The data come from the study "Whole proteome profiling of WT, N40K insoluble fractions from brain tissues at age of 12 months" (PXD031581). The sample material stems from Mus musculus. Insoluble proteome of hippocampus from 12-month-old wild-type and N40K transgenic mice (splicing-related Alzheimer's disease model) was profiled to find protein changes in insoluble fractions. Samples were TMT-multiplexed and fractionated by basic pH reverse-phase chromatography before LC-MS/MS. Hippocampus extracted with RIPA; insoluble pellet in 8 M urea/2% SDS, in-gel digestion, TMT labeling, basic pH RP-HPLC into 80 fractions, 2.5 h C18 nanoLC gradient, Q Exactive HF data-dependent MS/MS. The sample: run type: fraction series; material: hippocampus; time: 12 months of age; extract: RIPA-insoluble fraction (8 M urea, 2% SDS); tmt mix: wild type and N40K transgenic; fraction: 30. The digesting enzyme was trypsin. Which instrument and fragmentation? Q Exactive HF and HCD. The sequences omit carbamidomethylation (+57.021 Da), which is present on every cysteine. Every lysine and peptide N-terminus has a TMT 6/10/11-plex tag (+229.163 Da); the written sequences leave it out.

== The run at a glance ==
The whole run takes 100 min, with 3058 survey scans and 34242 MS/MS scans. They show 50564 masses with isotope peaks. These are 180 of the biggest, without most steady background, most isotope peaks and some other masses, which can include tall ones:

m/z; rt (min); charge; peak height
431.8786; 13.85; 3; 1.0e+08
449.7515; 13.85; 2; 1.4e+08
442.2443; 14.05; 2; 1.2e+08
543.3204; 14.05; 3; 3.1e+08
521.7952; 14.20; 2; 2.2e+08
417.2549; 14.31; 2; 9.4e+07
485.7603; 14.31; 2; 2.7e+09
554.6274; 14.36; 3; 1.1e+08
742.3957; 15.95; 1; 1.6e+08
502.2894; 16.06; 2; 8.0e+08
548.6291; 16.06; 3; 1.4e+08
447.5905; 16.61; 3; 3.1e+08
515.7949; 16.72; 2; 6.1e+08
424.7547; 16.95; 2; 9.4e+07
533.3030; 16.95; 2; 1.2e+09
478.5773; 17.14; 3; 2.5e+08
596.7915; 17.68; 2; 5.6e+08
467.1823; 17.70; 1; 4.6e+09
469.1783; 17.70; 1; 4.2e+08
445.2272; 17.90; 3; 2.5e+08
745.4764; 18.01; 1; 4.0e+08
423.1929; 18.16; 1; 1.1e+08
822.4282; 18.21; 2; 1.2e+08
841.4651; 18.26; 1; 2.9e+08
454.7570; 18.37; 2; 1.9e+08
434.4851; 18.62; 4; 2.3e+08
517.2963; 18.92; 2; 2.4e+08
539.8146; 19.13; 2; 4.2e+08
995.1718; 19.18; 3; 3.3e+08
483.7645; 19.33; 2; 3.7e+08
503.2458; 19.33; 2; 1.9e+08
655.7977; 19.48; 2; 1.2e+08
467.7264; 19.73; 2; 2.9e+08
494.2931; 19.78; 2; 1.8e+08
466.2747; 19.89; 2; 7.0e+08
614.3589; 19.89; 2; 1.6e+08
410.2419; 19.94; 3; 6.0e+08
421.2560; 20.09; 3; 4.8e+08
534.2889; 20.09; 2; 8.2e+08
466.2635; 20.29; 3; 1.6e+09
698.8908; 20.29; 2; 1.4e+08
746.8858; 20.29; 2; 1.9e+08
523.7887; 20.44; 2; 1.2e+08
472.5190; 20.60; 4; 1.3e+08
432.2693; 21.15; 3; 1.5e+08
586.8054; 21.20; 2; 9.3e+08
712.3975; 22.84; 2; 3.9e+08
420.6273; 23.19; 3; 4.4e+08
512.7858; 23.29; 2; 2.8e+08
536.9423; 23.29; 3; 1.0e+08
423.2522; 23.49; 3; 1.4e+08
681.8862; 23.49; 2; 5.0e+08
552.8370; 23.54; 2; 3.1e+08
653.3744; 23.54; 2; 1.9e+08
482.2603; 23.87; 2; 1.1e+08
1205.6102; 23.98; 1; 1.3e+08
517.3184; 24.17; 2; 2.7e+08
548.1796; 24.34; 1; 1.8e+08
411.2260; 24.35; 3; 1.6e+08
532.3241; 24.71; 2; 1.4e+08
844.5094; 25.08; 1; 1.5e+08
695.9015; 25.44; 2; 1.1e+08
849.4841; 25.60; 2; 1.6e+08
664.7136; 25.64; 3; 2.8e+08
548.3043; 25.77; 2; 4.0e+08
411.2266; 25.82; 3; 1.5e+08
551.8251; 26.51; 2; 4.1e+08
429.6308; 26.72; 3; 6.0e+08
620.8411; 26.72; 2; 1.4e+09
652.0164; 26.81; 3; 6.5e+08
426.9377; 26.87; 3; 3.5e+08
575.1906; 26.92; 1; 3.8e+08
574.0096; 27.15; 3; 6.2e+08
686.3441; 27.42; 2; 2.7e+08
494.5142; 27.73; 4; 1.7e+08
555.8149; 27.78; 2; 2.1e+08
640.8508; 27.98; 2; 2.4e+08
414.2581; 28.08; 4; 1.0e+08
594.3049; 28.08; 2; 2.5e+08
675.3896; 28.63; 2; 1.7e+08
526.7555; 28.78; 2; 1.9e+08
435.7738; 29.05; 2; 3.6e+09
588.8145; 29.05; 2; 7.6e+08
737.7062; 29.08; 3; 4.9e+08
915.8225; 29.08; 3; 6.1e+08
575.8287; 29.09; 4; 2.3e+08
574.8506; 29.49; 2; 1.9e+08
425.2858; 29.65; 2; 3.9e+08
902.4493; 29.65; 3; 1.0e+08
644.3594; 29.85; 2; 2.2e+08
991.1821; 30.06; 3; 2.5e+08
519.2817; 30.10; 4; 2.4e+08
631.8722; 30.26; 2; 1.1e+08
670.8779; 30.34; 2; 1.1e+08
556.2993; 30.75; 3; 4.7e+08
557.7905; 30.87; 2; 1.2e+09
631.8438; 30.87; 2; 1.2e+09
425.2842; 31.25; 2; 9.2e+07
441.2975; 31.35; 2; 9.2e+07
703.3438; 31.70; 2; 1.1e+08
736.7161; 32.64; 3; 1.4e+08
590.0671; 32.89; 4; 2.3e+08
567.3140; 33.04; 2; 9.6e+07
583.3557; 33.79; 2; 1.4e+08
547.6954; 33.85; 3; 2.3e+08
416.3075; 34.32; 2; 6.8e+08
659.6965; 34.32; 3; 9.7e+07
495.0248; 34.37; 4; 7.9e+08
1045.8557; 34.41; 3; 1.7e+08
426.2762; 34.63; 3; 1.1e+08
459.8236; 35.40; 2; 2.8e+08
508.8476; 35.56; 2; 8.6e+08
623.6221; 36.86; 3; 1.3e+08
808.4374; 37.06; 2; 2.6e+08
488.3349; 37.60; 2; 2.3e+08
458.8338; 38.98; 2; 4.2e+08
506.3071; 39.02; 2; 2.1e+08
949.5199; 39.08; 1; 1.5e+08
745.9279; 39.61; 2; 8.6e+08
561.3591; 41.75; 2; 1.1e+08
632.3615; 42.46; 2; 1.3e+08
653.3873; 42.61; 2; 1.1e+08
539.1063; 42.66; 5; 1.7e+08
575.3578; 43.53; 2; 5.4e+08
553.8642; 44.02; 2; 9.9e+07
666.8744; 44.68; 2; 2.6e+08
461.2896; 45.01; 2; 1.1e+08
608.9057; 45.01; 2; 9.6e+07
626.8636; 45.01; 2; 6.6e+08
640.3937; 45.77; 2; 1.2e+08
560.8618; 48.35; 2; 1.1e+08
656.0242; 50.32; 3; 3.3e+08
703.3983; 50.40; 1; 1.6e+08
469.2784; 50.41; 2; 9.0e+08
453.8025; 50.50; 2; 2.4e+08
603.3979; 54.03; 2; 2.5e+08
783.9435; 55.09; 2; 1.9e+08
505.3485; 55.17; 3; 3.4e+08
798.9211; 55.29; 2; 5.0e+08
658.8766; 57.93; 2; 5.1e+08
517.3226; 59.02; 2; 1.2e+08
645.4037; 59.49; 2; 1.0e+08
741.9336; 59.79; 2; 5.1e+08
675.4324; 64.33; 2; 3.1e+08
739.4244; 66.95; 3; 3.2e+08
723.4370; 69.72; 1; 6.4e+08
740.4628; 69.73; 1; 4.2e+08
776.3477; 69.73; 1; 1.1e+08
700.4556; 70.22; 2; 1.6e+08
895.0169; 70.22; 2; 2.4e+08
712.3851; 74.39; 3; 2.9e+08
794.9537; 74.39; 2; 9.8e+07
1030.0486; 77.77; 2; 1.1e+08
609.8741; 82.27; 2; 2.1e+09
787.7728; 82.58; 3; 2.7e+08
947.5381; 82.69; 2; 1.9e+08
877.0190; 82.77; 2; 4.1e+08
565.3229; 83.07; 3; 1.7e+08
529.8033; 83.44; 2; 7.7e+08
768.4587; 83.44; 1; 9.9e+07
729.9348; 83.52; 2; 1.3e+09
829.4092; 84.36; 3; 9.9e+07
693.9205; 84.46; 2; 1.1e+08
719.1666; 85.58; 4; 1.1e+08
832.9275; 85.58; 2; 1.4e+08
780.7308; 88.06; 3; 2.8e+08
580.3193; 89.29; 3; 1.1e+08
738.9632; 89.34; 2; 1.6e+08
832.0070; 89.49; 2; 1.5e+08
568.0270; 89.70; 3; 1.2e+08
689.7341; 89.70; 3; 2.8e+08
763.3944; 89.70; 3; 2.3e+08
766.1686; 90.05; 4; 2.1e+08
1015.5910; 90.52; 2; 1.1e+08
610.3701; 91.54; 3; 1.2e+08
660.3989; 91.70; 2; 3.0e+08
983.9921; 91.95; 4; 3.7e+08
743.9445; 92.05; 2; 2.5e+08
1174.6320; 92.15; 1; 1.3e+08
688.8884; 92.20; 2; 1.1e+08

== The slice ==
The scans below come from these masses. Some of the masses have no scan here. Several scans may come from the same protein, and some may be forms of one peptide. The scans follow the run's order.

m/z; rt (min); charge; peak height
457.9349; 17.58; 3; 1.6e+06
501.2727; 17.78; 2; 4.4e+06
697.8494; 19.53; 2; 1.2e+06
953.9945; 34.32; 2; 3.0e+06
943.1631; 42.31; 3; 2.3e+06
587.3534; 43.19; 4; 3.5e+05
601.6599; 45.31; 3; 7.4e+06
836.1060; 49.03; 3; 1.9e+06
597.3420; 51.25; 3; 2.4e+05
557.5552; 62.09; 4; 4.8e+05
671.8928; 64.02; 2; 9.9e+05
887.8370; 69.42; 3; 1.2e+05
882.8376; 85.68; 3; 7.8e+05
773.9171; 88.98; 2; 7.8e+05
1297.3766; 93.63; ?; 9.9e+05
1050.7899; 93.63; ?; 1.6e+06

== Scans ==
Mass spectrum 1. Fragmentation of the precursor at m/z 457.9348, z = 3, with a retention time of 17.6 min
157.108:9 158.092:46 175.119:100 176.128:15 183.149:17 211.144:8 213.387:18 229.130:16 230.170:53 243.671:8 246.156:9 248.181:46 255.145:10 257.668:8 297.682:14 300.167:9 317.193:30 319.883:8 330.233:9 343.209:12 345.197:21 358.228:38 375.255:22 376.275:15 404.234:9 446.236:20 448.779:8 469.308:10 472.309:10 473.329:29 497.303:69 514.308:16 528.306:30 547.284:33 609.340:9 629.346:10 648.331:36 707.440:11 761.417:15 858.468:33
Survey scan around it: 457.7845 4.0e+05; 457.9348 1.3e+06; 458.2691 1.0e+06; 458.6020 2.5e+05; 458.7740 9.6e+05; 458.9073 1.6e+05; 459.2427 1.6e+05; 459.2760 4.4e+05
Likeliest peptide: QRPLTTEAAR
How sure: confident, 99%
Ion assignments: 157.108 y1-H2O, 158.092 y1-NH3, 175.119 y1, 183.149 int PL-CO, 211.144 int PL, 229.130 y2-NH3, 230.170 intact tag, 246.156 y2, 257.668 b2^2, 297.682 b3-NH3^2, 300.167 y3-NH3, 317.193 y3, 330.233 a1, 358.228 b1, 446.236 y4, 497.303 b2-NH3, 528.306 b7^2, 547.284 y5, 648.331 y6, 707.440 b4-NH3, 761.417 y7, 858.468 y8

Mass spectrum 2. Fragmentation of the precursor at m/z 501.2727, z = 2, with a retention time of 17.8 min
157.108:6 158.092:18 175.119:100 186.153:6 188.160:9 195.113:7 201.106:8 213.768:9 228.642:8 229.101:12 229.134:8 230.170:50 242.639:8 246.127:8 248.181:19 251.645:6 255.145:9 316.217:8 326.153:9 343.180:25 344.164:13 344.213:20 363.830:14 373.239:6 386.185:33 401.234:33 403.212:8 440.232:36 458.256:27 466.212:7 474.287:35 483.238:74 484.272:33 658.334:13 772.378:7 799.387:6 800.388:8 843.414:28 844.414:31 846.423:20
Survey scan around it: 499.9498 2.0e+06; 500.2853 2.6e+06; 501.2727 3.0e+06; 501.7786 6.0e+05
Likeliest peptide: NGTPPMR
How sure: probable, 95%
Ion assignments: 157.108 y1-H2O, 158.092 y1-NH3, 175.119 y1, 195.113 int PP, 201.106 int PM-CO, 229.101 int PM, 230.170 intact tag, 316.217 a1, 326.153 int PPM, 344.213 b1, 373.239 a2, 386.185 y3-NH3, 401.234 b2, 403.212 y3, 474.287 a3, 483.238 y4-NH3, 484.272 b3-H2O, 658.334 y6

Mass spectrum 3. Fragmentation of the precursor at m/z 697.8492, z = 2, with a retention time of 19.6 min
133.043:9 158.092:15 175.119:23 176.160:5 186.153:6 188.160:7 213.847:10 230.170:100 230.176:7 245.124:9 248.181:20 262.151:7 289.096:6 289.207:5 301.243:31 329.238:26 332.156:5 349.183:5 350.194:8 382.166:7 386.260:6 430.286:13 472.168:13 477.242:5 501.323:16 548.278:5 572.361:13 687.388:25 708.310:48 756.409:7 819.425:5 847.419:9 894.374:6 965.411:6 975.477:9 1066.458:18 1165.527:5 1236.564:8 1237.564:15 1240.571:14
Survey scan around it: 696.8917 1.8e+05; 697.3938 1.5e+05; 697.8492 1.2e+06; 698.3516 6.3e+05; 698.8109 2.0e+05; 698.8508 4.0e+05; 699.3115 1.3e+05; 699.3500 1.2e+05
Likeliest peptide: VTAADCAGASSR
How sure: confident, 99%
Ion assignments: 133.043 imm C(cam), 158.092 y1-NH3, 175.119 y1, 230.170 intact tag, 245.124 y2-NH3, 262.151 y2, 289.096 int CAG, 301.243 a1, 329.238 b1, 332.156 y3-NH3, 349.183 y3, 430.286 b2, 477.242 y5, 501.323 b3, 548.278 y6, 572.361 b4, 687.388 b5, 708.310 y7, 819.425 a6, 847.419 b6, 894.374 y9, 965.411 y10, 975.477 b8, 1066.458 y11

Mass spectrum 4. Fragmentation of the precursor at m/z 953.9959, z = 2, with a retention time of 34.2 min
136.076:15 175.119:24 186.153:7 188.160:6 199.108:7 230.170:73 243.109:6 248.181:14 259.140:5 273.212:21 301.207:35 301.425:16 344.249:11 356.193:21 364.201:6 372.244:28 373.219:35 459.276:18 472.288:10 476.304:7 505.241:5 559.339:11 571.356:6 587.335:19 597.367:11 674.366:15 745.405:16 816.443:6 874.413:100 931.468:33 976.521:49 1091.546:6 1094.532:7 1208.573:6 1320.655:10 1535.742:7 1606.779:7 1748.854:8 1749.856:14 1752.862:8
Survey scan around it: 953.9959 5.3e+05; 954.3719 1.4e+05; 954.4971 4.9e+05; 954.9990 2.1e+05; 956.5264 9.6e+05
Likeliest peptide: AASQSAADYNQVVPTR
How sure: confident, 99%
Ion assignments: 136.076 imm Y, 175.119 y1, 199.108 int PT, 230.170 intact tag, 243.109 int NQ, 259.140 y2-NH3, 273.212 a1, 301.207 b1, 344.249 a2, 356.193 y3-NH3, 372.244 b2, 373.219 y3, 459.276 b3, 472.288 y4, 505.241 int YNQV, 559.339 a4, 571.356 y5, 587.335 b4, 674.366 b5, 745.405 b6, 816.443 b7, 931.468 b8, 976.521 y8, 1091.546 y9, 1094.532 b9, 1208.573 b10, 1320.655 y12, 1535.742 y14, 1606.779 y15

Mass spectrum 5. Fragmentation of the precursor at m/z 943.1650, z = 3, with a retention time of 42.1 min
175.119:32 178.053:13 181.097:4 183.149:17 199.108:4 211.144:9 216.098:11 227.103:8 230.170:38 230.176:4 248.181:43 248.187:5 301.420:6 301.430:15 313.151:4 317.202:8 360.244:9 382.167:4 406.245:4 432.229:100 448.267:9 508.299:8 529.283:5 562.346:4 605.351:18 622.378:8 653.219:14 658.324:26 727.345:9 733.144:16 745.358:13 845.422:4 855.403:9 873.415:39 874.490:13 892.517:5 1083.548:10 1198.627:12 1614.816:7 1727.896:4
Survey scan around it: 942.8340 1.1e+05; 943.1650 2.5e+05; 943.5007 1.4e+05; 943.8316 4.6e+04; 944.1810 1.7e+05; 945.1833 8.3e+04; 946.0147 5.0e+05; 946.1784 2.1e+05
Likeliest peptide: SDPESQPLLGGGAGGPSAGAPTAPPPRR with an M+1 precursor
How sure: probable, 90%
Ion assignments: 175.119 y1, 181.097 int PT-H2O, 183.149 int PL-CO, 199.108 int PT, 211.144 int PL, 216.098 int SQ, 227.103 int PE, 230.170 intact tag, 313.151 int SQP, 317.202 b1, 432.229 b2, 448.267 int PPPR, 508.299 y4-NH3, 529.283 b3, 605.351 y5-NH3, 622.378 y5, 658.324 b4, 727.345 b5-H2O, 745.358 b5, 845.422 a6, 855.403 b6-H2O, 873.415 b6, 874.490 y8-NH3, 1083.548 b8

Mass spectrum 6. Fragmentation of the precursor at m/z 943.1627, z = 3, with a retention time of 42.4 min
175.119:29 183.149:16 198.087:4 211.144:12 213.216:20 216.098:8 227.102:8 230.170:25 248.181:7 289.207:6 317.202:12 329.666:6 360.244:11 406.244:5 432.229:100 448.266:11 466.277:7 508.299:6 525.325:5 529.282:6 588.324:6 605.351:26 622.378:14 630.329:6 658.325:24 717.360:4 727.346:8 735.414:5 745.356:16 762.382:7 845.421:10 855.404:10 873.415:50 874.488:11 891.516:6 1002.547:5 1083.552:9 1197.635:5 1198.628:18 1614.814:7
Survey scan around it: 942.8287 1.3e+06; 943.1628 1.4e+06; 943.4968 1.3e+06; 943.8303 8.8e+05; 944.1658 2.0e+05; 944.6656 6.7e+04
Likeliest peptide: SDPESQPLLGGGAGGPSAGAPTAPPPRR with an M+1 precursor
How sure: probable, 90%
Ion assignments: 175.119 y1, 183.149 int PL-CO, 198.087 int SQ-H2O, 211.144 int PL, 216.098 int SQ, 227.102 int PE, 230.170 intact tag, 289.207 a1, 317.202 b1, 432.229 b2, 448.266 int PPPR, 508.299 y4-NH3, 525.325 y4, 529.282 b3, 605.351 y5-NH3, 622.378 y5, 630.329 a4, 658.325 b4, 717.360 a5, 727.346 b5-H2O, 745.356 b5, 845.421 a6, 855.404 b6-H2O, 873.415 b6, 874.488 y8-NH3, 891.516 y8, 1002.547 y10-NH3, 1083.552 b8

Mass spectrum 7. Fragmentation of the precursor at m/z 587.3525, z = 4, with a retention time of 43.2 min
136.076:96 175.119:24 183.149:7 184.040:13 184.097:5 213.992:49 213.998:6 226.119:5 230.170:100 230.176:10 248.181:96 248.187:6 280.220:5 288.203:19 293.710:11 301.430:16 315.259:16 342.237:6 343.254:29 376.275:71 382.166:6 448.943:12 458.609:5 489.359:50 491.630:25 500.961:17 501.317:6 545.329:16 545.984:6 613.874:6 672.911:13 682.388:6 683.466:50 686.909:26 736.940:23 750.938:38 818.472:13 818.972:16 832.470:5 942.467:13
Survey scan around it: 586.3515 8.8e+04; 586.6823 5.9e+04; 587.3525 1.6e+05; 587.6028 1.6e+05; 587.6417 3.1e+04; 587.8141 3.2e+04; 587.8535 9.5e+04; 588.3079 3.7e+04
Likeliest peptide: KFQRPQEQYPPLK
How sure: probable, 85%
Alternatives: another sequence or form - unlikely, 15%
Ion assignments: 136.076 imm Y, 226.119 int PQ, 230.170 intact tag, 293.710 y3^2, 342.237 y4^2, 376.275 y1, 489.359 y2, 500.961 b8^3, 501.317 b4-NH3^2, 613.874 b6-NH3^2, 683.466 y4, 686.909 b7^2, 750.938 b8^2, 832.470 b9^2

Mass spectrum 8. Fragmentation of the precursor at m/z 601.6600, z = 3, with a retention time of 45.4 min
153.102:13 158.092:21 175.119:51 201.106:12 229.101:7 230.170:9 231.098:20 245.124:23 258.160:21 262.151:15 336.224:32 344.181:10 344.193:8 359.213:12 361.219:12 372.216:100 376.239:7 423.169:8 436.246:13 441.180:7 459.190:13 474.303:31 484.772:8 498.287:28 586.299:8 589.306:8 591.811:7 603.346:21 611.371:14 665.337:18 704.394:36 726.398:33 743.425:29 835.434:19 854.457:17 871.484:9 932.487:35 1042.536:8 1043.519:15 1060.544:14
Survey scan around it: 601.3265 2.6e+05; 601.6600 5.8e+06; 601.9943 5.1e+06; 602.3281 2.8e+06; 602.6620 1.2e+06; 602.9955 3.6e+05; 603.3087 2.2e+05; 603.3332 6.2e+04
Likeliest peptide: ERLDQPMTEIVSR
How sure: confident, 99%
Ion assignments: 158.092 y1-NH3, 175.119 y1, 201.106 int PM-CO, 229.101 int PM, 230.170 intact tag, 231.098 int TE, 245.124 y2-NH3, 258.160 b2^2, 262.151 y2, 344.181 int TEI, 344.193 y3-NH3, 359.213 b1, 361.219 y3, 372.216 b4^2, 436.246 b5^2, 459.190 int PMTE, 474.303 y4, 484.772 b6^2, 498.287 b2-NH3, 591.811 b8-H2O^2, 603.346 y5, 611.371 b3-NH3, 665.337 b9^2, 704.394 y6, 726.398 b4-NH3, 743.425 b4, 835.434 y7, 854.457 b5-NH3, 871.484 b5, 932.487 y8, 1042.536 y9-H2O, 1043.519 y9-NH3, 1060.544 y9

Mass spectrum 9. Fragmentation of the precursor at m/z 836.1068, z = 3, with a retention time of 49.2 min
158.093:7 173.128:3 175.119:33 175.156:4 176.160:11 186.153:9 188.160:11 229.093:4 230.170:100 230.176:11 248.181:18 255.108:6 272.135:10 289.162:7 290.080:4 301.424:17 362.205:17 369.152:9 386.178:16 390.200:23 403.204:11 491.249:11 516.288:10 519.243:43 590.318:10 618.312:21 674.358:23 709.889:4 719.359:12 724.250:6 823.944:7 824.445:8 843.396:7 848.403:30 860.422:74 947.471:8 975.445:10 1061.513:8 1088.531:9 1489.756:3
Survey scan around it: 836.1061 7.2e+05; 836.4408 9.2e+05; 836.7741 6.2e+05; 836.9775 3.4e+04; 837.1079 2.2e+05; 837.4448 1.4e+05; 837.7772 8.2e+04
Likeliest peptide: CEVTEVNKLDGEASINNR
How sure: confident, 99%
Ion assignments: 158.093 y1-NH3, 175.119 y1, 229.093 int NN, 230.170 intact tag, 272.135 y2-NH3, 289.162 y2, 362.205 a1, 386.178 y3-NH3, 390.200 b1, 403.204 y3, 491.249 a2, 516.288 y4, 519.243 b2, 590.318 a3, 618.312 b3, 674.358 y6, 709.889 b8^2, 719.359 b4, 823.944 b10^2, 824.445 b10^2 13C, 843.396 y8-NH3, 848.403 b5, 860.422 y8, 947.471 b6, 975.445 y9, 1061.513 b7, 1088.531 y10

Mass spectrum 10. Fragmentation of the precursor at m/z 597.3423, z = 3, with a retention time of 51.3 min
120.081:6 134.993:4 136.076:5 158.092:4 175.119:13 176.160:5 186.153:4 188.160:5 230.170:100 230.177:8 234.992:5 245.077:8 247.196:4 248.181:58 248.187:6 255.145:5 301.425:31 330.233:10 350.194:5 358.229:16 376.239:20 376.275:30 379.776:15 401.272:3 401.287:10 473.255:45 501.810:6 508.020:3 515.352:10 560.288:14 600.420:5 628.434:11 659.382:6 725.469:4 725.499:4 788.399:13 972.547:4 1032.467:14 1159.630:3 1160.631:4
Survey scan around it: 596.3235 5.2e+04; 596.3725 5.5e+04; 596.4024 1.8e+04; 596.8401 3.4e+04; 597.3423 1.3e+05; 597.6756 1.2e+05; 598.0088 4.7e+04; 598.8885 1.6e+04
Likeliest peptide: QN[Deamidated]SLDEDLIRK
How sure: confident, 99%
Ion assignments: 230.170 intact tag, 330.233 a1, 358.229 b1, 376.275 y1, 379.776 y4^2, 473.255 b2, 501.810 y6^2, 515.352 y2-NH3, 560.288 b3, 628.434 y3-NH3, 659.382 y9^2, 788.399 b5, 1032.467 b7

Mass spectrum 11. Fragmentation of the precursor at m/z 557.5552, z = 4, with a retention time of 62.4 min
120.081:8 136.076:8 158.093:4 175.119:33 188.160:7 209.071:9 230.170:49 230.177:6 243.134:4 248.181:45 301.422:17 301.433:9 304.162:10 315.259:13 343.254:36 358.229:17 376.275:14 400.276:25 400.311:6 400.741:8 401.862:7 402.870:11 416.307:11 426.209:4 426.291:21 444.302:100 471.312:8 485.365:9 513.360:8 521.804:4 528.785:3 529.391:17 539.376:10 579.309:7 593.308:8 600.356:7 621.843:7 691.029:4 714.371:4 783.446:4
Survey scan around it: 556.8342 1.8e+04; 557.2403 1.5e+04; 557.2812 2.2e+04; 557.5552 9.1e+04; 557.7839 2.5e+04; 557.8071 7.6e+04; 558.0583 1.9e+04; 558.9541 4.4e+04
Likeliest peptide: QLERDNAELENLIRER
How sure: confident, 99%
Ion assignments: 158.093 y1-NH3, 175.119 y1, 230.170 intact tag, 304.162 y2, 358.229 b1, 400.741 y6^2, 471.312 b2, 521.804 y8^2, 528.785 b7^2, 593.308 b8^2, 600.356 b3, 621.843 y10^2, 714.371 b10^2, 783.446 y6-NH3

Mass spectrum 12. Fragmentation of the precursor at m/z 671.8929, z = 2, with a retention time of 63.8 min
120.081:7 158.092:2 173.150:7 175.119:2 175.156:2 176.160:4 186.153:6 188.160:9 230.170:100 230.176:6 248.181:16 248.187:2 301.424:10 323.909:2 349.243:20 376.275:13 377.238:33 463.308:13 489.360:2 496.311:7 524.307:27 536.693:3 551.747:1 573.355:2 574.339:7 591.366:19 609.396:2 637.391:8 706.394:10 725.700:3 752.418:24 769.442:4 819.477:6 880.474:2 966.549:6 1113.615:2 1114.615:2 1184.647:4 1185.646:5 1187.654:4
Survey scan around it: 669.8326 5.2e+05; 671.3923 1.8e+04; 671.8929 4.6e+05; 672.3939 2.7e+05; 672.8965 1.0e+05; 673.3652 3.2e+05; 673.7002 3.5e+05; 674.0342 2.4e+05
Likeliest peptide: FFIDQSK
How sure: confident, 99%
Ion assignments: 120.081 imm F, 230.170 intact tag, 349.243 a1, 376.275 y1, 377.238 b1, 463.308 y2, 496.311 a2, 524.307 b2, 573.355 y3-H2O, 574.339 y3-NH3, 591.366 y3, 609.396 a3, 637.391 b3, 706.394 y4, 752.418 b4, 819.477 y5, 880.474 b5, 966.549 y6

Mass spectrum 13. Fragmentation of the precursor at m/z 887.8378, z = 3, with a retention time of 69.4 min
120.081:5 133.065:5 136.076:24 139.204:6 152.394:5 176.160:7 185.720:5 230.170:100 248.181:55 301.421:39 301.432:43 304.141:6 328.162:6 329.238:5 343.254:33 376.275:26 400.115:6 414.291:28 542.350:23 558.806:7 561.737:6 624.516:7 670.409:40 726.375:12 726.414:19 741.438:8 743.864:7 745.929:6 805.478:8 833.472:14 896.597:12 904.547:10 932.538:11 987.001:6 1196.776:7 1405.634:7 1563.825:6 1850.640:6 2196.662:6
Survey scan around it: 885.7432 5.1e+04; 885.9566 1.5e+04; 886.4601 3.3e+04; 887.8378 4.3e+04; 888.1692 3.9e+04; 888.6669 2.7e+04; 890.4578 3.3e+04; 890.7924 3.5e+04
Likeliest peptide: LAQQYVM[Oxidation]TSLQQEYKK
How sure: confident, 99%
Ion assignments: 136.076 imm Y, 230.170 intact tag, 328.162 int AQQ, 343.254 b1, 376.275 y1, 414.291 b2, 542.350 b3, 670.409 b4, 741.438 y8^2, 805.478 a5, 833.472 b5, 896.597 y3, 904.547 a6, 932.538 b6

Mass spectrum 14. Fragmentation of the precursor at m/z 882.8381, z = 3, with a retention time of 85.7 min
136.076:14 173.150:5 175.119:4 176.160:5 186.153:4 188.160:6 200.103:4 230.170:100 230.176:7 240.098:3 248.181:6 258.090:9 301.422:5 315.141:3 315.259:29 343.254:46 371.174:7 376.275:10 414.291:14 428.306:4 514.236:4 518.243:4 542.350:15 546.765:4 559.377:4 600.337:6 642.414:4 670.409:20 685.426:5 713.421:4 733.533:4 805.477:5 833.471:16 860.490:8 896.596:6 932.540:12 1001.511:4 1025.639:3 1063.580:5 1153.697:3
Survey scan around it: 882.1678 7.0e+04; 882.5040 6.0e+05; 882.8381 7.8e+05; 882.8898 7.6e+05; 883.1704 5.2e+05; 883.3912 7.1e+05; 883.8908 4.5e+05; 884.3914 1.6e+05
Likeliest peptide: LAQQYVMTSLQQEYKK with an M+1 precursor
How sure: confident, 98%
Ion assignments: 136.076 imm Y, 200.103 int AQ, 230.170 intact tag, 315.259 a1, 343.254 b1, 376.275 y1, 414.291 b2, 542.350 b3, 642.414 a4, 670.409 b4, 733.533 y2, 805.477 a5, 833.471 b5, 896.596 y3, 932.540 b6, 1025.639 y4, 1063.580 b7, 1153.697 y5

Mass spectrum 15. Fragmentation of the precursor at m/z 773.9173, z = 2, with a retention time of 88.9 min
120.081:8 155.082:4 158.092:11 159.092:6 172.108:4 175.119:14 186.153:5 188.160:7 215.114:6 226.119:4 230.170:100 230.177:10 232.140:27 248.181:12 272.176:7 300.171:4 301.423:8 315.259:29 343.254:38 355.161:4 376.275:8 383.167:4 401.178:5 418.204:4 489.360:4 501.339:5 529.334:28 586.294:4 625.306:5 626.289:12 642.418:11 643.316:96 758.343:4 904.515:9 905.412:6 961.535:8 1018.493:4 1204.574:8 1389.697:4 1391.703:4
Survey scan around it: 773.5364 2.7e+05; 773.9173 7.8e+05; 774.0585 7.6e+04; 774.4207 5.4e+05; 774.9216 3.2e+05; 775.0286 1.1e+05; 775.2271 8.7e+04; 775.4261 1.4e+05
Likeliest peptide: IWIFDGPAGEGR
How sure: confident, 99%
Ion assignments: 120.081 imm F, 155.082 int GP, 158.092 y1-NH3, 159.092 imm W, 175.119 y1, 215.114 y2-NH3, 226.119 int GPA, 230.170 intact tag, 232.140 y2, 272.176 int WI-CO, 300.171 int WI, 315.259 a1, 343.254 b1, 355.161 int PAGE, 401.178 y4-NH3, 418.204 y4, 501.339 a2, 529.334 b2, 586.294 y6, 625.306 y7-H2O, 626.289 y7-NH3, 642.418 b3, 643.316 y7, 758.343 y8, 904.515 b5, 905.412 y9, 961.535 b6, 1018.493 y10, 1204.574 y11

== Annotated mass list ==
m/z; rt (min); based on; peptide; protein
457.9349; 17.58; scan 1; QRPLTTEAAR; Prr36
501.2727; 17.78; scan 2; NGTPPMR; Sf3b1
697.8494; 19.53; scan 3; VTAADCAGASSR; Prr36
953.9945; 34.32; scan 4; AASQSAADYNQVVPTR; Arhgap21
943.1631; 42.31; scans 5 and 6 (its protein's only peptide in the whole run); SDPESQPLLGGGAGGPSAGAPTAPPPRR with an M+1 precursor; Grin2d (rests on one peptide)
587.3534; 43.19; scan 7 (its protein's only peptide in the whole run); KFQRPQEQYPPLK; Grin2d (rests on one peptide)
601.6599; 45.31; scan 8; ERLDQPMTEIVSR; Uba1
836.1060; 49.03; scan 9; CEVTEVNKLDGEASINNR; Ahsa1
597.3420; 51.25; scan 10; QN[Deamidated]SLDEDLIRK; Uba1
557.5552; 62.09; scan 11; QLERDNAELENLIRER; -
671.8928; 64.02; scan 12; FFIDQSK; Trap1
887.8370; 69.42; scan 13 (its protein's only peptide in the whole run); LAQQYVM[Oxidation]TSLQQEYKK; Ptk2 (rests on one peptide)
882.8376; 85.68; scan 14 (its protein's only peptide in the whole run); LAQQYVMTSLQQEYKK with an M+1 precursor; Ptk2 (rests on one peptide)
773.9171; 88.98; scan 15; IWIFDGPAGEGR; Wdr36
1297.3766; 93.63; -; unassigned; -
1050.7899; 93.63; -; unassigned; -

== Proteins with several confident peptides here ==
- Scans 1 and 3: 2 peptides of Proline rich 36 (Prr36, E9PV26). These scans cover residues 234-243 and 978-989 of its 1098 residues.
- Scans 5, 6 and 7: 2 peptides of Glutamate receptor ionotropic, NMDA 2D (Grin2d, Q03391). These scans cover residues 694-706 and 1059-1086 of its 1323 residues.
- Scans 8 and 10: 2 peptides of Ubiquitin-like modifier-activating enzyme 1 (Uba1, Q02053). These scans cover residues 375-385 and 1009-1021 of its 1058 residues.